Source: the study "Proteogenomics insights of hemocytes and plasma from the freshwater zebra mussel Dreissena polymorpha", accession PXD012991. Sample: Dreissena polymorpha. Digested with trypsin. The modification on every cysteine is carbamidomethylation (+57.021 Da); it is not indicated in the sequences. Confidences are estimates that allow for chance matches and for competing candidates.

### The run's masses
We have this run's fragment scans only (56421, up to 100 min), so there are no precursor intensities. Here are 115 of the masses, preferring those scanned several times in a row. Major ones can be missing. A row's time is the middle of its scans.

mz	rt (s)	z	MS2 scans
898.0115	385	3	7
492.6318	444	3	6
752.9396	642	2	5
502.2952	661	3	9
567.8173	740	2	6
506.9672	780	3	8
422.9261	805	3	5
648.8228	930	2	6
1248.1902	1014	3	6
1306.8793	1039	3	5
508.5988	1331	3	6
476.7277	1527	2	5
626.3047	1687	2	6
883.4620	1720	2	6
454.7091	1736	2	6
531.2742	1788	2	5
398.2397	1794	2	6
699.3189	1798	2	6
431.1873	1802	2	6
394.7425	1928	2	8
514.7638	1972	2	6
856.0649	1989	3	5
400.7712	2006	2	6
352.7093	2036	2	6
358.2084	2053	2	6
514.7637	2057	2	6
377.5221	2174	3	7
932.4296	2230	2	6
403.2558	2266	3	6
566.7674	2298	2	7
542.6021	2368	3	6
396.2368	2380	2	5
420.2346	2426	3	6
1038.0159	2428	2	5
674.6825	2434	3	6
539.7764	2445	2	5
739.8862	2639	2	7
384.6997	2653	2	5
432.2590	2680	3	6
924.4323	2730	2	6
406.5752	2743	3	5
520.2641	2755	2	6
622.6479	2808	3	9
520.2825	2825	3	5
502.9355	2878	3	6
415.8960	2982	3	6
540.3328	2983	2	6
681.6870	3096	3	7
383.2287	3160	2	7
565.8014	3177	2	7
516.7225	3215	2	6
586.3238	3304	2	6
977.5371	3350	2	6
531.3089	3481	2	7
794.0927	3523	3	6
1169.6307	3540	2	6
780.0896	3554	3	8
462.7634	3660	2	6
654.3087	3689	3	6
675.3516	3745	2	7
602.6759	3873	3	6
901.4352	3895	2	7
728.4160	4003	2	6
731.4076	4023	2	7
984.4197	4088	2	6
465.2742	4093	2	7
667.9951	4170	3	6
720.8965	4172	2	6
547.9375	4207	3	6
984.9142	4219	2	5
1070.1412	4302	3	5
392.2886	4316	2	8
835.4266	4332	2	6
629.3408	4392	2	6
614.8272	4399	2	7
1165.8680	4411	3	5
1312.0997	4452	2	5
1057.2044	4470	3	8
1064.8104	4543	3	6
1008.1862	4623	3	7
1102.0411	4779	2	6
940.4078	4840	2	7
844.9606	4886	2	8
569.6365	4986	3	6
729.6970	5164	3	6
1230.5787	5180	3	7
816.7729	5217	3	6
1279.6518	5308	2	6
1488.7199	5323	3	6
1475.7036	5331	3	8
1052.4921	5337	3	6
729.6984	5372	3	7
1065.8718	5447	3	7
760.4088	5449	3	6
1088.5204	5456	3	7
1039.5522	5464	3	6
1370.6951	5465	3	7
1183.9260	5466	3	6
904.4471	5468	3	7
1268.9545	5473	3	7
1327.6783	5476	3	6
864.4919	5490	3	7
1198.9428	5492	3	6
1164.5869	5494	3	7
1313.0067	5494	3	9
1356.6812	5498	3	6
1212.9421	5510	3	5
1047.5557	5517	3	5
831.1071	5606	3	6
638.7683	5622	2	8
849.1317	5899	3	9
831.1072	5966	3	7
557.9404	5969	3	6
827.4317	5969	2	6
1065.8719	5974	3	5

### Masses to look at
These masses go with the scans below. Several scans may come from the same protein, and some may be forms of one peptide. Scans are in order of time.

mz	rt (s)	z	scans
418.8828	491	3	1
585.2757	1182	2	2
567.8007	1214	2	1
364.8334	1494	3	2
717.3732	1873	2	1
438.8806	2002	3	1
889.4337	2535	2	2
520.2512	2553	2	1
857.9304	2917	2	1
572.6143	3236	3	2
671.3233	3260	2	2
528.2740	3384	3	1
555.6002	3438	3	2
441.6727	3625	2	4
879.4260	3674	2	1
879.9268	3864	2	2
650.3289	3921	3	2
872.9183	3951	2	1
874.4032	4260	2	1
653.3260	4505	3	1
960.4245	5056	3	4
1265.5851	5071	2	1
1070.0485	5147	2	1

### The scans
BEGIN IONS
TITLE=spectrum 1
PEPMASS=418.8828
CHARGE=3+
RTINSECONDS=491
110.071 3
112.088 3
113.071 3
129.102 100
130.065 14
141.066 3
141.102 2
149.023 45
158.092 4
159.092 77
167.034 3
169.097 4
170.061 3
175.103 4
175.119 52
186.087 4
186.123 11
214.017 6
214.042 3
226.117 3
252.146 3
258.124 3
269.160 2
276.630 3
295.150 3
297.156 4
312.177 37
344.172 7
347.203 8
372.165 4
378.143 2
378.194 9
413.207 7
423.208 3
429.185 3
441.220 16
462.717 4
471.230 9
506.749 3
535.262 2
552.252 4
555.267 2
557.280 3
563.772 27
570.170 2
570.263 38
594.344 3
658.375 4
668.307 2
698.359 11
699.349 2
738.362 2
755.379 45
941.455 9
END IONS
Best candidate: KGGAWGKEEHR - very strong
Fragment assignments:
110.071 Imm-H
112.088 Imm-R-NH3
113.071 b3-H2O²⁺
158.092 y1-NH3
159.092 Imm-W
169.097 b2-NH3
175.119 y1
186.087 internal-GGA
186.123 b2
226.117 b3-NH3
258.124 internal-AW
276.630 y4-H2O²⁺
295.150 y2-NH3
297.156 b4-NH3
312.177 y2
372.165 internal-GGAW
378.194 y6²⁺
413.207 p-NH3³⁺
423.208 y3-H2O
441.220 y3
462.717 y7-NH3²⁺
471.230 y7²⁺
506.749 y8²⁺
535.262 y9²⁺
552.252 y4-H2O
557.280 b6
563.772 y10²⁺
570.263 y4
698.359 y5
755.379 y6
941.455 y7

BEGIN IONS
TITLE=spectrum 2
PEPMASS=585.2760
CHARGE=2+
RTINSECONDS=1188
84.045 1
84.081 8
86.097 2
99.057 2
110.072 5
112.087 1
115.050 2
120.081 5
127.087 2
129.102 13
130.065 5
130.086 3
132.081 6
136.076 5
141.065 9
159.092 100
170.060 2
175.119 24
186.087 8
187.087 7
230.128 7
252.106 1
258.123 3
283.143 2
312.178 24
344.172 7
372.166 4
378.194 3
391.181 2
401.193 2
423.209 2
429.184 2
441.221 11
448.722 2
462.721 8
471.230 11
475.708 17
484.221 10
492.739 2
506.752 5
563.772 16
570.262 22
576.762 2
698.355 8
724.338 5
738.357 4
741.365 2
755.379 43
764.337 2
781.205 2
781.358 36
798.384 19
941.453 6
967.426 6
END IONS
Relative to scan 1, this peptide measures about 85.09 Da lighter. Recurring here: that scan's y1, y2, y3 and y4.
Best candidate: GGAWGK[Carbamyl]EEHR - weak or [Carbamyl]-GGAWGKEEHR - very weak
The peaks do not settle the modification site.
Fragment assignments for the first candidate:
84.045 Imm-E-H2O
110.072 Imm-H
112.087 Imm-R-NH3
115.050 b2
159.092 Imm-W
175.119 y1
186.087 b3
230.128 internal-AW-CO
258.123 internal-AW
312.178 y2
344.172 a4
372.166 b4
391.181 y6-NH3²⁺
401.193 a5
423.209 y3-H2O
429.184 b5
441.221 y3
484.221 y7-NH3²⁺
492.739 y7²⁺
570.262 y4
576.762 p-NH3²⁺
724.338 y5-NH3
741.365 y5
781.358 y6-NH3
798.384 y6

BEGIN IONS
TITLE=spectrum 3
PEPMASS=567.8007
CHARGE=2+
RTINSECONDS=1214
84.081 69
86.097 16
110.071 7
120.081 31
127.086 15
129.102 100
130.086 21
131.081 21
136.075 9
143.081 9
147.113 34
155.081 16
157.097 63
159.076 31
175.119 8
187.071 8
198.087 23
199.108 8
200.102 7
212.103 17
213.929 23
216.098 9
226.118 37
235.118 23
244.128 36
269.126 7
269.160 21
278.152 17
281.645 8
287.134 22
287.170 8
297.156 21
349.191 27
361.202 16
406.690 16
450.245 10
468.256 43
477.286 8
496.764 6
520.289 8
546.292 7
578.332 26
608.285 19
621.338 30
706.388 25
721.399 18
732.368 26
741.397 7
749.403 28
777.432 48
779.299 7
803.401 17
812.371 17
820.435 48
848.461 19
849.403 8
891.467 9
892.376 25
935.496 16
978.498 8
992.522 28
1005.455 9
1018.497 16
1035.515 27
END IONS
Best candidate: VGSAAQTK[Carbamyl]AMK - strong
Fragment assignments:
84.081 Imm-K-NH3
129.102 a2
130.086 y1-NH3
131.081 internal-SA-CO
143.081 internal-AA
147.113 y1
157.097 b2
159.076 internal-SA
198.087 internal-GSA-H2O
200.102 internal-AQ
216.098 internal-GSA
226.118 b3-H2O
244.128 b3
278.152 y2
287.134 internal-GSAA
297.156 b4-H2O
349.191 y3
520.289 y4
621.338 y5
732.368 y6-NH3
749.403 y6
803.401 y7-NH3
820.435 y7
891.467 y8
978.498 y9
1018.497 y10-NH3
1035.515 y10

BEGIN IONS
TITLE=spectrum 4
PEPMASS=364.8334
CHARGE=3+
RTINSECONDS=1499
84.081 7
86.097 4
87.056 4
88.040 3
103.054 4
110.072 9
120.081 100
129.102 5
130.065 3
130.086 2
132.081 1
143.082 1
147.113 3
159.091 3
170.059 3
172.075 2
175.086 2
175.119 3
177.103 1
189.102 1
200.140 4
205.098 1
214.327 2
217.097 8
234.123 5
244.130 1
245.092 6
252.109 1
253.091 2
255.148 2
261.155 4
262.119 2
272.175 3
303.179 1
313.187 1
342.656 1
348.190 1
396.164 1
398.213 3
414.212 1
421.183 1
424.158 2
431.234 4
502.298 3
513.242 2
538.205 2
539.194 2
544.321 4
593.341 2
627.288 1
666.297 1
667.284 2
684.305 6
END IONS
Best candidate: FNFGNDHNK - very strong
Fragment assignments:
84.081 Imm-K-NH3
87.056 Imm-N
88.040 Imm-D
110.072 Imm-H
120.081 Imm-F
129.102 y1-H2O
130.086 y1-NH3
147.113 y1
177.103 internal-FG-CO
205.098 internal-FG
234.123 a2
244.130 y2-NH3
245.092 b2-NH3
252.109 internal-HN
253.091 internal-DH
261.155 y2
262.119 b2
342.656 y6²⁺
398.213 y3
424.158 internal-GNDH
513.242 y4
627.288 y5
666.297 y6-H2O
667.284 y6-NH3
684.305 y6

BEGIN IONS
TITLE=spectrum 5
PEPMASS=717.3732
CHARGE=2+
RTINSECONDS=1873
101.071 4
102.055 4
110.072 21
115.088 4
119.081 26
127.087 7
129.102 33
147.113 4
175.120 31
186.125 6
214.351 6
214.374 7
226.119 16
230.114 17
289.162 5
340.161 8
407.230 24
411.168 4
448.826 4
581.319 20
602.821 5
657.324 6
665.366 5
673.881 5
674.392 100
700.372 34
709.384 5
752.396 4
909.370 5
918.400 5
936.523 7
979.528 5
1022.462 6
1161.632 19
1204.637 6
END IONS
Best candidate: TQPQNLSSK[Carbamyl]PYK - strong
Fragment assignments:
101.071 Imm-Q
129.102 y1-H2O
147.113 y1
230.114 b2
407.230 y3
602.821 y10²⁺
665.366 y5
752.396 y6
979.528 y8
1204.637 y10

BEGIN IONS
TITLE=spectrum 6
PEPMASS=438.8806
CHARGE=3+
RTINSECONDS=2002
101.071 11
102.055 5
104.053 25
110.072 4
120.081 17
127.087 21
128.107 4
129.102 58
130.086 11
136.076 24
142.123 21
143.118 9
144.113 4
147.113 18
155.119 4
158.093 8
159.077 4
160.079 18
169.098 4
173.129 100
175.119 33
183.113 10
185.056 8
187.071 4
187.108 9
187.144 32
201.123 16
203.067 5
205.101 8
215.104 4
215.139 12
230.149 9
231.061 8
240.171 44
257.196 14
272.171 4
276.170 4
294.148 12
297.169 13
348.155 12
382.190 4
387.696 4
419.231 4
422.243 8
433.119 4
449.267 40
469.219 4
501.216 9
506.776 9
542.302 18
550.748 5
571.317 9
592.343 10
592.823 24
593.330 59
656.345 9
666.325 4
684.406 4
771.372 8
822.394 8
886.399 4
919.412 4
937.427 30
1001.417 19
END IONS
Best candidate: ITVDDDSFKM[Oxidation]K - very strong
Fragment assignments:
104.053 Imm-M
120.081 Imm-F
129.102 y1-H2O
130.086 y1-NH3
147.113 y1
187.144 a2
215.139 b2
230.149 y2-CH4SO
294.148 y2
422.243 y3
433.119 internal-DDDS
469.219 y8-CH4SO²⁺
501.216 y8²⁺
550.748 y9²⁺
592.343 y5-CH4SO
656.345 y5
771.372 y6
822.394 y7-CH4SO
886.399 y7
937.427 y8-CH4SO
1001.417 y8

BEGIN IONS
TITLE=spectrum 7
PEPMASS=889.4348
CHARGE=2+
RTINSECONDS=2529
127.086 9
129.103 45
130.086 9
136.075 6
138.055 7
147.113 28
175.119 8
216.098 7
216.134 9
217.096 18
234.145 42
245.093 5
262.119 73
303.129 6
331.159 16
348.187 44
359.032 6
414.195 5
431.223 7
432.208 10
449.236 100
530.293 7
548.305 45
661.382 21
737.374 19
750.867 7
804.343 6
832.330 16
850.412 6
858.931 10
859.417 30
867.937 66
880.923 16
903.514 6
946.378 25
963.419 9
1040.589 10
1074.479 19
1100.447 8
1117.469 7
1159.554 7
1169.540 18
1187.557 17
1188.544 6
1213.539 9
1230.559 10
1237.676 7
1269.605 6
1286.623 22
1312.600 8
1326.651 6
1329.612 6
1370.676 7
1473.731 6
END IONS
Best candidate: FNFGNDHNK[Carbamyl]IVTNSK - strong
Fragment assignments:
129.103 y1-H2O
130.086 y1-NH3
147.113 y1
216.098 internal-TN
216.134 y2-H2O
234.145 y2
245.093 b2-NH3
262.119 b2
303.129 internal-TNS
331.159 y3-NH3
348.187 y3
431.223 y4-H2O
432.208 y4-NH3
449.236 y4
530.293 y5-H2O
548.305 y5
661.382 y6
804.343 a7
832.330 b7
880.923 p-NH3²⁺
946.378 b8
1100.447 b9-NH3
1117.469 b9
1213.539 b10-NH3
1230.559 b10
1312.600 b11-NH3
1329.612 b11

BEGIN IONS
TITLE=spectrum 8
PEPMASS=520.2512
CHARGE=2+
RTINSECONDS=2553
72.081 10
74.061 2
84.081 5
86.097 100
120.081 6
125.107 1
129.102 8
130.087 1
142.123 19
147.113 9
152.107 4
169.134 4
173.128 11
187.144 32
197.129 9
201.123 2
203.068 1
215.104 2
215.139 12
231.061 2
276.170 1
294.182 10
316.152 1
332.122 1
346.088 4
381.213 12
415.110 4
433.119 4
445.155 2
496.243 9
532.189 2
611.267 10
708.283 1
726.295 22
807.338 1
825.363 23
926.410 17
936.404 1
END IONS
Compared with scan 6, the neutral mass is about 275.13 Da lighter. Shared peaks include scan 6's b2 and y1. Shifted by that mass: that scan's y5 to 381.213 (y3 here), y6 to 496.243 (y4 here), y7 to 611.267 (y5 here), y8 to 726.295 (y6 here).
Best candidate: ITVDDDSFK - very strong
Fragment assignments:
72.081 Imm-V
74.061 Imm-T
84.081 Imm-K-NH3
86.097 Imm-L/I
120.081 Imm-F
129.102 y1-H2O
130.087 y1-NH3
147.113 y1
173.128 internal-TV-CO
187.144 a2
197.129 b2-H2O
201.123 internal-TV
203.068 internal-DS
215.104 internal-VD
215.139 b2
231.061 internal-DD
276.170 y2-H2O
294.182 y2
316.152 internal-TVD
346.088 internal-DDD
381.213 y3
433.119 internal-DDDS
445.155 internal-VDDD
496.243 y4
611.267 y5
708.283 y6-H2O
726.295 y6
825.363 y7
926.410 y8

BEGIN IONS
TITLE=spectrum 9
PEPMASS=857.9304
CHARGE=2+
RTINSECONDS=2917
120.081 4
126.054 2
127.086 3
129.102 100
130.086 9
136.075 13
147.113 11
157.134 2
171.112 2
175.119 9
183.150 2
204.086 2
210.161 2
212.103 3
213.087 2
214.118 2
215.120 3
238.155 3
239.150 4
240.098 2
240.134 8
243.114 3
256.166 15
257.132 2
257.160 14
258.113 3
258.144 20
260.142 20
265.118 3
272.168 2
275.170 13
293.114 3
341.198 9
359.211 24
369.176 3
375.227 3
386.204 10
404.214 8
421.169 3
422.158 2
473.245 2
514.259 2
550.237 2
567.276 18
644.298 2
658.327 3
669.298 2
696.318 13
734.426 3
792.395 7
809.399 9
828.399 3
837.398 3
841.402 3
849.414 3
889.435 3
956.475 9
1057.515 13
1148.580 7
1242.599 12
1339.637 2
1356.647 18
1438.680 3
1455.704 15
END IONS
Best candidate: MKVNGQTFLEYEQK - very strong
Fragment assignments:
120.081 Imm-F
129.102 y1-H2O
130.086 y1-NH3
136.075 Imm-Y
147.113 y1
214.118 internal-VN
243.114 b2-NH3
257.160 y2-H2O
258.144 y2-NH3
260.142 b2
265.118 internal-EY-CO
275.170 y2
293.114 internal-EY
341.198 b3-H2O
359.211 b3
386.204 y3-H2O
404.214 y3
421.169 internal-YEQ
473.245 b4
567.276 y4
658.327 b6
696.318 y5
792.395 y13²⁺
809.399 y6
849.414 p-NH3²⁺
889.435 b8-NH3
956.475 y7
1057.515 y8
1148.580 b10
1242.599 y10
1339.637 y11-NH3
1356.647 y11
1438.680 y12-NH3
1455.704 y12

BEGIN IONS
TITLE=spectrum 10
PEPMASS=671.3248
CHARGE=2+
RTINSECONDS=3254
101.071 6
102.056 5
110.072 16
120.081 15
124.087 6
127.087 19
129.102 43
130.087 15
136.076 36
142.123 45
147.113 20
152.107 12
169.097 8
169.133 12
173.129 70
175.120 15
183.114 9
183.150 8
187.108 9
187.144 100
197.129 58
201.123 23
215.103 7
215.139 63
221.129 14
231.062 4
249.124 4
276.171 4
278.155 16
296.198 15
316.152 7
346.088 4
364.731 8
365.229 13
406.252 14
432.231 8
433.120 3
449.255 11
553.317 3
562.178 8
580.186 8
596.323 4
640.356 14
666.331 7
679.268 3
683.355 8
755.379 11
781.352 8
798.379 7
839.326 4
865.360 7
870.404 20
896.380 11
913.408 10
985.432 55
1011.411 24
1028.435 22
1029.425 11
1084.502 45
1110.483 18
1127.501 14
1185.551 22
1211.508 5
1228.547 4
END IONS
Relative to scan 6, the neutral mass is about 27.02 Da heavier. The peaks in common include scan 6's b2 and y1. Moved by the same mass: that scan's y3 to 449.255, y5 to 683.355, y6 to 798.379, y7 to 913.408, y8 to 1028.435.
Best candidate: ITVDDDSFK[Carbamyl]MK - strong
Fragment assignments:
120.081 Imm-F
129.102 y1-H2O
130.087 y1-NH3
147.113 y1
173.129 internal-TV-CO
183.114 internal-TV-H2O
187.108 internal-VD-CO
187.144 a2
197.129 b2-H2O
201.123 internal-TV
215.103 internal-VD
215.139 b2
231.062 internal-DD
278.155 y2
296.198 b3-H2O
316.152 internal-TVD
346.088 internal-DDD
432.231 y3-NH3
433.120 internal-DDDS
449.255 y3
596.323 y4
666.331 y5-NH3
683.355 y5
781.352 y6-NH3
798.379 y6
896.380 y7-NH3
913.408 y7
1011.411 y8-NH3
1028.435 y8
1110.483 y9-NH3
1127.501 y9
1228.547 y10

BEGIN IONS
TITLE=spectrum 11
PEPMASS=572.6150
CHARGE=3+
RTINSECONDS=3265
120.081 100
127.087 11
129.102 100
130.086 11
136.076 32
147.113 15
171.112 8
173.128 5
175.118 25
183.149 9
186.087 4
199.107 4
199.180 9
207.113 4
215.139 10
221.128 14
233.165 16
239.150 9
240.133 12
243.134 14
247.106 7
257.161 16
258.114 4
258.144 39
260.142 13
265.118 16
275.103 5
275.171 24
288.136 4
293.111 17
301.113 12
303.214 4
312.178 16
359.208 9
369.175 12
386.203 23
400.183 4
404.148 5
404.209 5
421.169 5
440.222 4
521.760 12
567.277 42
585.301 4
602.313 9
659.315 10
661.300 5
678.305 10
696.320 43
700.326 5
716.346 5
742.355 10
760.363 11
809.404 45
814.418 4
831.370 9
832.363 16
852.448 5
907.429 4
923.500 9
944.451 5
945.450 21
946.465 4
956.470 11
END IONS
Against scan 9, the neutral mass is about 0.98 Da heavier. The peaks in common include that scan's b3, y1, y2, y3, y4, y5, y6 and y7. Shifted by that mass: that scan's b6 to 659.315.
Best candidate: MKVN[Deamidated]GQTFLEYEQK - strong or MKVNGQ[Deamidated]TFLEYEQK - very weak
The peaks do not settle the modification site.
Fragment assignments for the first candidate:
120.081 Imm-F
129.102 y1-H2O
130.086 y1-NH3
136.076 Imm-Y
147.113 y1
186.087 internal-GQ
215.139 internal-LE-CO
243.134 internal-LE
257.161 y2-H2O
258.144 y2-NH3
260.142 b2
265.118 internal-EY-CO
275.103 internal-EY-H2O
275.171 y2
293.111 internal-EY
301.113 internal-N[Deamidated]GQ
359.208 b3
386.203 y3-H2O
400.183 internal-VN[Deamidated]GQ
404.209 y3
421.169 internal-YEQ
567.277 y4
659.315 b6
678.305 y5-H2O
696.320 y5
742.355 b7-H2O
760.363 b7
809.404 y6
907.429 b8
956.470 y7

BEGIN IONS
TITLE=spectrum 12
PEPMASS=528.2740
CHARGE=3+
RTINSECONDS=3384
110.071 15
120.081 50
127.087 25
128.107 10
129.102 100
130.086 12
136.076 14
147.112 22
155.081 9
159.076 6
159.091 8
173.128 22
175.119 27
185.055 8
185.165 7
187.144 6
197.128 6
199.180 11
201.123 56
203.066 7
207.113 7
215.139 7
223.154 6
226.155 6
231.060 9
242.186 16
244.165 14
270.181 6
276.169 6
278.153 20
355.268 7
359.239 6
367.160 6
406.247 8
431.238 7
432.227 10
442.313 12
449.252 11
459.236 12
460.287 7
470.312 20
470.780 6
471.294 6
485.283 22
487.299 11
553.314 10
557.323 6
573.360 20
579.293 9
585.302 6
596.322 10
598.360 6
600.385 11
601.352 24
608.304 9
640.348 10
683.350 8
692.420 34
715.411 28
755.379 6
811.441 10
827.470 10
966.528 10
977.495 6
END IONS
Relative to scan 10, this peptide measures about 241.17 Da heavier. The peaks in common include that scan's y1, y2, y3, y4 and y5.
Best candidate: IKITVDDDSFK[Carbamyl]MK - strong
Fragment assignments:
120.081 Imm-F
129.102 y1-H2O
130.086 y1-NH3
147.112 y1
242.186 b2
278.153 y2
355.268 b3
432.227 y3-NH3
449.252 y3
579.293 y4-NH3
596.322 y4
683.350 y5

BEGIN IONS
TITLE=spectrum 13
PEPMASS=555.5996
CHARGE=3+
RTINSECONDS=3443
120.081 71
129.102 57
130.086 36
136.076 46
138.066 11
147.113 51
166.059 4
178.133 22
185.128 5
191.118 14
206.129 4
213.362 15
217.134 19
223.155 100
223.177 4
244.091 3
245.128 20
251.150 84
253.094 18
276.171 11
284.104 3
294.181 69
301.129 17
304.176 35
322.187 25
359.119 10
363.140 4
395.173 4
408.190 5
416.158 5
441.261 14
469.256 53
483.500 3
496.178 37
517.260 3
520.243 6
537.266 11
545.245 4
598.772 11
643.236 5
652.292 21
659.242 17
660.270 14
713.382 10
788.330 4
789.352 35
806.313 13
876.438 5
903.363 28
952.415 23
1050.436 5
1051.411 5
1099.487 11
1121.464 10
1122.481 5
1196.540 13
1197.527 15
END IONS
Best candidate: HLAFPFYHDQDFK - very strong
Fragment assignments:
120.081 Imm-F
129.102 y1-H2O
130.086 y1-NH3
136.076 Imm-Y
147.113 y1
185.128 internal-LA
217.134 internal-FP-CO
223.155 a2
244.091 internal-DQ
245.128 internal-FP
251.150 b2
253.094 internal-HD
276.171 y2-H2O
294.181 y2
301.129 internal-YH
304.176 b3-H2O
322.187 b3
359.119 internal-DQD
408.190 internal-PFY
416.158 internal-YHD
441.261 a4
469.256 b4
496.178 internal-HDQD
520.243 y4-NH3
537.266 y4
598.772 y9²⁺
652.292 y5
713.382 b6
788.330 internal-PFYHDQ
789.352 y6
876.438 b7
952.415 y7
1099.487 y8
1196.540 y9

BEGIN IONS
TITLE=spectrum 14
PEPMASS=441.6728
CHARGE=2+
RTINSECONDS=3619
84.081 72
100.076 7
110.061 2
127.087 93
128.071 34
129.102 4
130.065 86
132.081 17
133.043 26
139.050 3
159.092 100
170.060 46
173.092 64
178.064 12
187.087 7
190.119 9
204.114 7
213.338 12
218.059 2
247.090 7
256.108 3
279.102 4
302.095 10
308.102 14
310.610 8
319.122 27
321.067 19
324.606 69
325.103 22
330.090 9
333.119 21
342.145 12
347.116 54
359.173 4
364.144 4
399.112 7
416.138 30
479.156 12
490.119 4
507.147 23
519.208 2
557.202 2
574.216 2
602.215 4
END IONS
Best candidate: VCCGCAR - very weak
Fragment assignments:
133.043 Imm-C(cam)

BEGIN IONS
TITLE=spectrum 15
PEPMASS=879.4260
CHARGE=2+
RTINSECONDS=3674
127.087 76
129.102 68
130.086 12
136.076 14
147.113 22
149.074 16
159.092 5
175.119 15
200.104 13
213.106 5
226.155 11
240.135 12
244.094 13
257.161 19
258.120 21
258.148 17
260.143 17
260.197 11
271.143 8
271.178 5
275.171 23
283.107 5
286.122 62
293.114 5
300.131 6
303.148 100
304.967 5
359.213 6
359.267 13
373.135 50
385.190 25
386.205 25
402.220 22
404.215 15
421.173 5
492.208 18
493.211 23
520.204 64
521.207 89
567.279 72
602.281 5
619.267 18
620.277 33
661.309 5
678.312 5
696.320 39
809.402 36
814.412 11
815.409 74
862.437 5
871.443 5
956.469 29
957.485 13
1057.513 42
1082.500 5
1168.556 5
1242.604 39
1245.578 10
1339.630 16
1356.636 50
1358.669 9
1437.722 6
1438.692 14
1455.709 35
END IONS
Compared with scan 9, this peptide measures about 42.99 Da heavier. Recurring here: scan 9's y4, y5, y6, y7, y8, y10, y11 and y12.
Best candidate: MK[Carbamyl]VNGQTFLEYEQK - strong
Fragment assignments:
129.102 y1-H2O
130.086 y1-NH3
136.076 Imm-Y
147.113 y1
257.161 y2-H2O
258.148 y2-NH3
271.178 internal-K[Carbamyl]V
275.171 y2
286.122 b2-NH3
293.114 internal-EY
300.131 internal-NGQ
303.148 b2
385.190 b3-NH3
386.205 y3-H2O
402.220 b3
404.215 y3
421.173 internal-YEQ
567.279 y4
678.312 y5-H2O
696.320 y5
809.402 y6
956.469 y7
1057.513 y8
1168.556 y9-NH3
1242.604 y10
1339.630 y11-NH3
1356.636 y11
1438.692 y12-NH3
1455.709 y12

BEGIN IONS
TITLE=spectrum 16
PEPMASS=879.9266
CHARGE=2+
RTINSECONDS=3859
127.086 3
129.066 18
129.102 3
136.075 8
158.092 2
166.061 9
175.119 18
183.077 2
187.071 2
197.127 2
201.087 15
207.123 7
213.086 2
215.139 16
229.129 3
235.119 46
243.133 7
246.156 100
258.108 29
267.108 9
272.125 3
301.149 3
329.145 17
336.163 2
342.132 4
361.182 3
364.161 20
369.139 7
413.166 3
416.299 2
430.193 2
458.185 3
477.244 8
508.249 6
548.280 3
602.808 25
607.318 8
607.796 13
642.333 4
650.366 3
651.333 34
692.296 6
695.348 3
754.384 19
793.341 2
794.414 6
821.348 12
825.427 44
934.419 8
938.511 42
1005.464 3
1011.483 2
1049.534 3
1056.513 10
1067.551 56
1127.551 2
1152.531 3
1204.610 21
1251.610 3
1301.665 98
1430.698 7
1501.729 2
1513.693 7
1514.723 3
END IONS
Best candidate: not identified

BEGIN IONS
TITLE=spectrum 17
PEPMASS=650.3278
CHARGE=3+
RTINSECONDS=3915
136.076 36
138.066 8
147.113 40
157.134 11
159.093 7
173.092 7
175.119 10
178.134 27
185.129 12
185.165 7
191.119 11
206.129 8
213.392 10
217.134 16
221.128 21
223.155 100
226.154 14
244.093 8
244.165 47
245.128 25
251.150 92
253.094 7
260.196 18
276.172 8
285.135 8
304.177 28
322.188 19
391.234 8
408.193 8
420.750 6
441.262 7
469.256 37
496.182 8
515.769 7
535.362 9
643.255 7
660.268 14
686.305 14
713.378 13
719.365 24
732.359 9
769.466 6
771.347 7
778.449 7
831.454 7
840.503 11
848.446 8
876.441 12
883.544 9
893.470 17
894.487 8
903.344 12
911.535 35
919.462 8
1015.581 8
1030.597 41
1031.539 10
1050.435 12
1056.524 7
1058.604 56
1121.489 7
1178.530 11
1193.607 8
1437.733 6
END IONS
Best candidate: unknown

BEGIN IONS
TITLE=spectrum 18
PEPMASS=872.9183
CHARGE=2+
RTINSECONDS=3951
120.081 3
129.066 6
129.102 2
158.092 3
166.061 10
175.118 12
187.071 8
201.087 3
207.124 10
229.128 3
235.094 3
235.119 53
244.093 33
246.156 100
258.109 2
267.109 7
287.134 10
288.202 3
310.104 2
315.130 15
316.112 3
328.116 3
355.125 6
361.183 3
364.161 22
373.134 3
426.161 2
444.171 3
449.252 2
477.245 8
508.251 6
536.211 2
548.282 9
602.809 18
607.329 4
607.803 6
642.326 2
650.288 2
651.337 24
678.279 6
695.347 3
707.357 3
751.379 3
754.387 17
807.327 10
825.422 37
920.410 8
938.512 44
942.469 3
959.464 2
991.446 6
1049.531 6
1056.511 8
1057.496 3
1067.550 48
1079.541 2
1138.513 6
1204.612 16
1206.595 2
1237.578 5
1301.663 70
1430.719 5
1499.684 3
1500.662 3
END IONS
Best candidate: GADAEPHEIAFVFDAR - very strong
Fragment assignments:
120.081 Imm-F
129.066 b2
158.092 y1-NH3
175.118 y1
187.071 internal-AD
201.087 internal-AE
207.124 internal-PH-CO
229.128 y2-NH3
235.119 internal-PH
244.093 b3
246.156 y2
258.109 internal-ADA
267.109 internal-HE
287.134 a4
315.130 b4
316.112 internal-DAE
361.183 y3
364.161 internal-EPH
426.161 b5-H2O
444.171 b5
477.245 internal-PHEI
508.251 y4
548.282 internal-PHEIA
602.809 y10²⁺
642.326 y11-H2O²⁺
650.288 a7
651.337 y11²⁺
678.279 b7
695.347 internal-PHEIAF
751.379 y13²⁺
754.387 y6
807.327 b8
825.422 y7
920.410 b9
938.512 y8
991.446 b10
1049.531 y9-H2O
1067.550 y9
1138.513 b11
1204.612 y10
1237.578 b12
1301.663 y11
1430.719 y12
1499.684 b14

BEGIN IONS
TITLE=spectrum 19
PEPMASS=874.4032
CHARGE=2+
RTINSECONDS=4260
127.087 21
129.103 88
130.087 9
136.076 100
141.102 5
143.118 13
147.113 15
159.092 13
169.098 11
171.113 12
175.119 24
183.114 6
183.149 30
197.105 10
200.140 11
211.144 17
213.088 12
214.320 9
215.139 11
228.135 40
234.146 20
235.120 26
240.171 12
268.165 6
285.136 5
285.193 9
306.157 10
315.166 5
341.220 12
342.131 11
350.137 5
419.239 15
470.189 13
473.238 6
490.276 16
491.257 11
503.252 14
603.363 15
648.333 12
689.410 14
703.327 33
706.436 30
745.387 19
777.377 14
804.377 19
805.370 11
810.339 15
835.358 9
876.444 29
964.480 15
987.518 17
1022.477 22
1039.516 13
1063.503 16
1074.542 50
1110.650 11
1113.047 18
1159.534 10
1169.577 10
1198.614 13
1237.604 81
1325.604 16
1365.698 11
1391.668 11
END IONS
Best candidate: unassigned

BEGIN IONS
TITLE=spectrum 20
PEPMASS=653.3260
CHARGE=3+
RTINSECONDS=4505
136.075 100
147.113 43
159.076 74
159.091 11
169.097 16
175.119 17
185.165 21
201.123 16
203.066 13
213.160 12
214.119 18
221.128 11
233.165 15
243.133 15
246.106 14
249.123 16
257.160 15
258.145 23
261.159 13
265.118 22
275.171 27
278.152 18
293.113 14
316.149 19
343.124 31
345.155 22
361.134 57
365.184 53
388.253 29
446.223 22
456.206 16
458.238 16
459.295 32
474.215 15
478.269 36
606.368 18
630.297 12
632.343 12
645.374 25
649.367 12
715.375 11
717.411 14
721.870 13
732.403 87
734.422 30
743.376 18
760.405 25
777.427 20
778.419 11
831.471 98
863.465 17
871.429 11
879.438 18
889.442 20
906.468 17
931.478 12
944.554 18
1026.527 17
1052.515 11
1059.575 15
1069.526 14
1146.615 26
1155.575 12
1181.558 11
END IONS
Best candidate: VNGQTFLEYEQK[Carbamyl]LSMK - strong
Fragment assignments:
136.075 Imm-Y
147.113 y1
214.119 b2
278.152 y2
365.184 y3
478.269 y4
630.297 b6-NH3
632.343 y5-NH3
649.367 y5
732.403 a7
743.376 b7-NH3
760.405 b7
777.427 y6
871.429 b8-H2O
889.442 b8
906.468 y7
1052.515 b9
1069.526 y8
1181.558 b10

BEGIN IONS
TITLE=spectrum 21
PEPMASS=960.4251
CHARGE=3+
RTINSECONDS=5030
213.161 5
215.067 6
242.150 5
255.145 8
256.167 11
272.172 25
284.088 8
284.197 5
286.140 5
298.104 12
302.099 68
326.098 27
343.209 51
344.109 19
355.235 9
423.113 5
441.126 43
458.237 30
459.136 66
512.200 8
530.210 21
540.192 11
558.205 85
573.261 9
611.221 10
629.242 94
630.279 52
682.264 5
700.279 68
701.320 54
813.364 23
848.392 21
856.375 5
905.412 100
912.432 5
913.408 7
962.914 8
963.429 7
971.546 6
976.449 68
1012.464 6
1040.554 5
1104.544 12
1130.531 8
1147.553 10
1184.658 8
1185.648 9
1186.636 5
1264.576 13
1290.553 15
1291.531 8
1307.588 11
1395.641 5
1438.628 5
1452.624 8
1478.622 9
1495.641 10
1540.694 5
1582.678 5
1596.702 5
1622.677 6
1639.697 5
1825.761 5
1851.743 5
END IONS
Best candidate: none found

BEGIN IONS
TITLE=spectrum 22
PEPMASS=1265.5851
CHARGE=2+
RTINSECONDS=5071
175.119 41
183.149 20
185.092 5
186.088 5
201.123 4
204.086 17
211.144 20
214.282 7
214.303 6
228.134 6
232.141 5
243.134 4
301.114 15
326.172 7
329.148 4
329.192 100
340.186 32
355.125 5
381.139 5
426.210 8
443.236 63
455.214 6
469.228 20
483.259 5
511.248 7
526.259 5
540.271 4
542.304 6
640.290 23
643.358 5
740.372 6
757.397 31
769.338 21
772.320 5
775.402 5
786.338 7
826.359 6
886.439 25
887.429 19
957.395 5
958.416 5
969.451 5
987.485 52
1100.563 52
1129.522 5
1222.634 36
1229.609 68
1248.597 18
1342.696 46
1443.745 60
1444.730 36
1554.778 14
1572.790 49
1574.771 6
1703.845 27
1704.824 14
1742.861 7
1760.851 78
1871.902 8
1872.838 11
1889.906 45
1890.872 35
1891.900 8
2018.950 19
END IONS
Best candidate: ANDPLEEGMETLELTENTVNPGR at M+1 - strong
Fragment assignments:
175.119 y1
183.149 internal-PL-CO
186.088 b2
201.123 internal-TV
211.144 internal-PL
232.141 y2
243.134 internal-LE
301.114 b3
326.172 internal-DPL
329.192 y3
340.186 internal-PLE
381.139 b4-NH3
426.210 y4-NH3
443.236 y4
455.214 internal-DPLE
469.228 internal-PLEE
483.259 a5
511.248 b5
542.304 y5
640.290 b6
643.358 y6
740.372 y7-NH3
757.397 y7
769.338 b7
826.359 b8
886.439 y8
957.395 b9
987.485 y9
1100.563 y10
1229.609 y11
1342.696 y12
1443.745 y13
1554.778 y14-H2O
1572.790 y14
1703.845 y15
1742.861 y16-H2O
1760.851 y16
1871.902 y17-H2O
1889.906 y17
2018.950 y18

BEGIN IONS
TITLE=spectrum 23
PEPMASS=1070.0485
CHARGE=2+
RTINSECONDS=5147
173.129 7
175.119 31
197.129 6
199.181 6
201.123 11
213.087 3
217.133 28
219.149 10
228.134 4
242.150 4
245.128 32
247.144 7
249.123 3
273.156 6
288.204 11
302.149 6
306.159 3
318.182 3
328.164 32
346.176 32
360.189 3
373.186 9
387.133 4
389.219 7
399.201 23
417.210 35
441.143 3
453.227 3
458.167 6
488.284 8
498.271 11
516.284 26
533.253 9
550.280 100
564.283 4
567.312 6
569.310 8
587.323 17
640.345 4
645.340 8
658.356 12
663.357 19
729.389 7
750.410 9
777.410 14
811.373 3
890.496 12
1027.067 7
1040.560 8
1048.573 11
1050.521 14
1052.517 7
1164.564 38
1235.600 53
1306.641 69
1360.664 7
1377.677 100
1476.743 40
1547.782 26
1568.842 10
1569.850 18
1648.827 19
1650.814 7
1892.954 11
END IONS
Best candidate: FVPFTAVAAANCINIPFMR - very strong
Fragment assignments:
175.119 y1
197.129 internal-VP
217.133 internal-PF-CO
219.149 a2
228.134 internal-IN
242.150 internal-AVA
245.128 internal-PF
247.144 b2
249.123 internal-FT
306.159 y2
328.164 internal-PFT-H2O
346.176 internal-PFT
417.210 internal-PFTA
453.227 y3
516.284 internal-PFTAV
533.253 y4-NH3
550.280 y4
645.340 b6-H2O
777.410 y6
890.496 y7
1050.521 y8
1164.564 y9
1235.600 y10
1306.641 y11
1377.677 y12
1476.743 b14
1547.782 y14
1648.827 y15
1892.954 y17

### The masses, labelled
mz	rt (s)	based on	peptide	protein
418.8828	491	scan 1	KGGAWGKEEHR	Galectin (A0A9D4KST6)
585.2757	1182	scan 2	GGAWGK[Carbamyl]EEHR (site uncertain)	Galectin (A0A9D4KST6)
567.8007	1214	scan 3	VGSAAQTK[Carbamyl]AMK	ATPase F1/V1/A1 complex alpha/beta subunit nucleotide-binding domain-containing protein (A0A9D4QQB9)
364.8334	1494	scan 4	FNFGNDHNK	Galectin (A0A9D4KST6)
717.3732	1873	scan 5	TQPQNLSSK[Carbamyl]PYK	Ribosomal protein S6 kinase (A0A9D4N8U9)
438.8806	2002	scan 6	ITVDDDSFKM[Oxidation]K	Galectin (A0A9D4KST6)
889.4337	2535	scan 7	FNFGNDHNK[Carbamyl]IVTNSK	Galectin (A0A9D4KST6)
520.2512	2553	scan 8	ITVDDDSFK	Galectin (A0A9D4KST6)
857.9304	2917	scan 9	MKVNGQTFLEYEQK	Galectin (A0A9D4KST6)
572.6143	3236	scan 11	MKVN[Deamidated]GQTFLEYEQK (site uncertain)	Galectin (A0A9D4KST6)
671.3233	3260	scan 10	ITVDDDSFK[Carbamyl]MK	Galectin (A0A9D4KST6)
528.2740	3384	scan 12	IKITVDDDSFK[Carbamyl]MK	Galectin (A0A9D4KST6)
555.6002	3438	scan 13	HLAFPFYHDQDFK	Galectin (A0A9D4KST6)
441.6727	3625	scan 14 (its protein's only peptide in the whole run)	VCCGCAR (only a guess)	Uncharacterized protein (A0A9D4RW09), if the peptide is right (rests on one peptide)
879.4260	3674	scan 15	MK[Carbamyl]VNGQTFLEYEQK	Galectin (A0A9D4KST6)
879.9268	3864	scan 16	no label	-
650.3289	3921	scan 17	no label	-
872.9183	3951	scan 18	GADAEPHEIAFVFDAR	Galectin (A0A9D4KST6)
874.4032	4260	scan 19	no label	-
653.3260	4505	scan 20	VNGQTFLEYEQK[Carbamyl]LSMK	Galectin (A0A9D4KST6)
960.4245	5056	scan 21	no label	-
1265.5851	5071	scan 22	ANDPLEEGMETLELTENTVNPGR at M+1	Ribosomal protein S6 kinase (A0A9D4N8U9)
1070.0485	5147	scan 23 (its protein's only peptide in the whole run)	FVPFTAVAAANCINIPFMR	Sideroflexin-1 (A0A9D4IVP2) (rests on one peptide)

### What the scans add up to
- Scans 1, 2, 4, 6, 7, 8, 9, 10, 11, 12, 13, 15, 18 and 20: 11 peptides of Galectin (DPMN_087444, A0A9D4KST6). These scans cover residues 44-127 of its 146 residues.
- Scans 5 and 22: 2 peptides of Ribosomal protein S6 kinase (DPMN_015998, A0A9D4N8U9). These scans cover residues 37-59 and 576-587 of its 602 residues.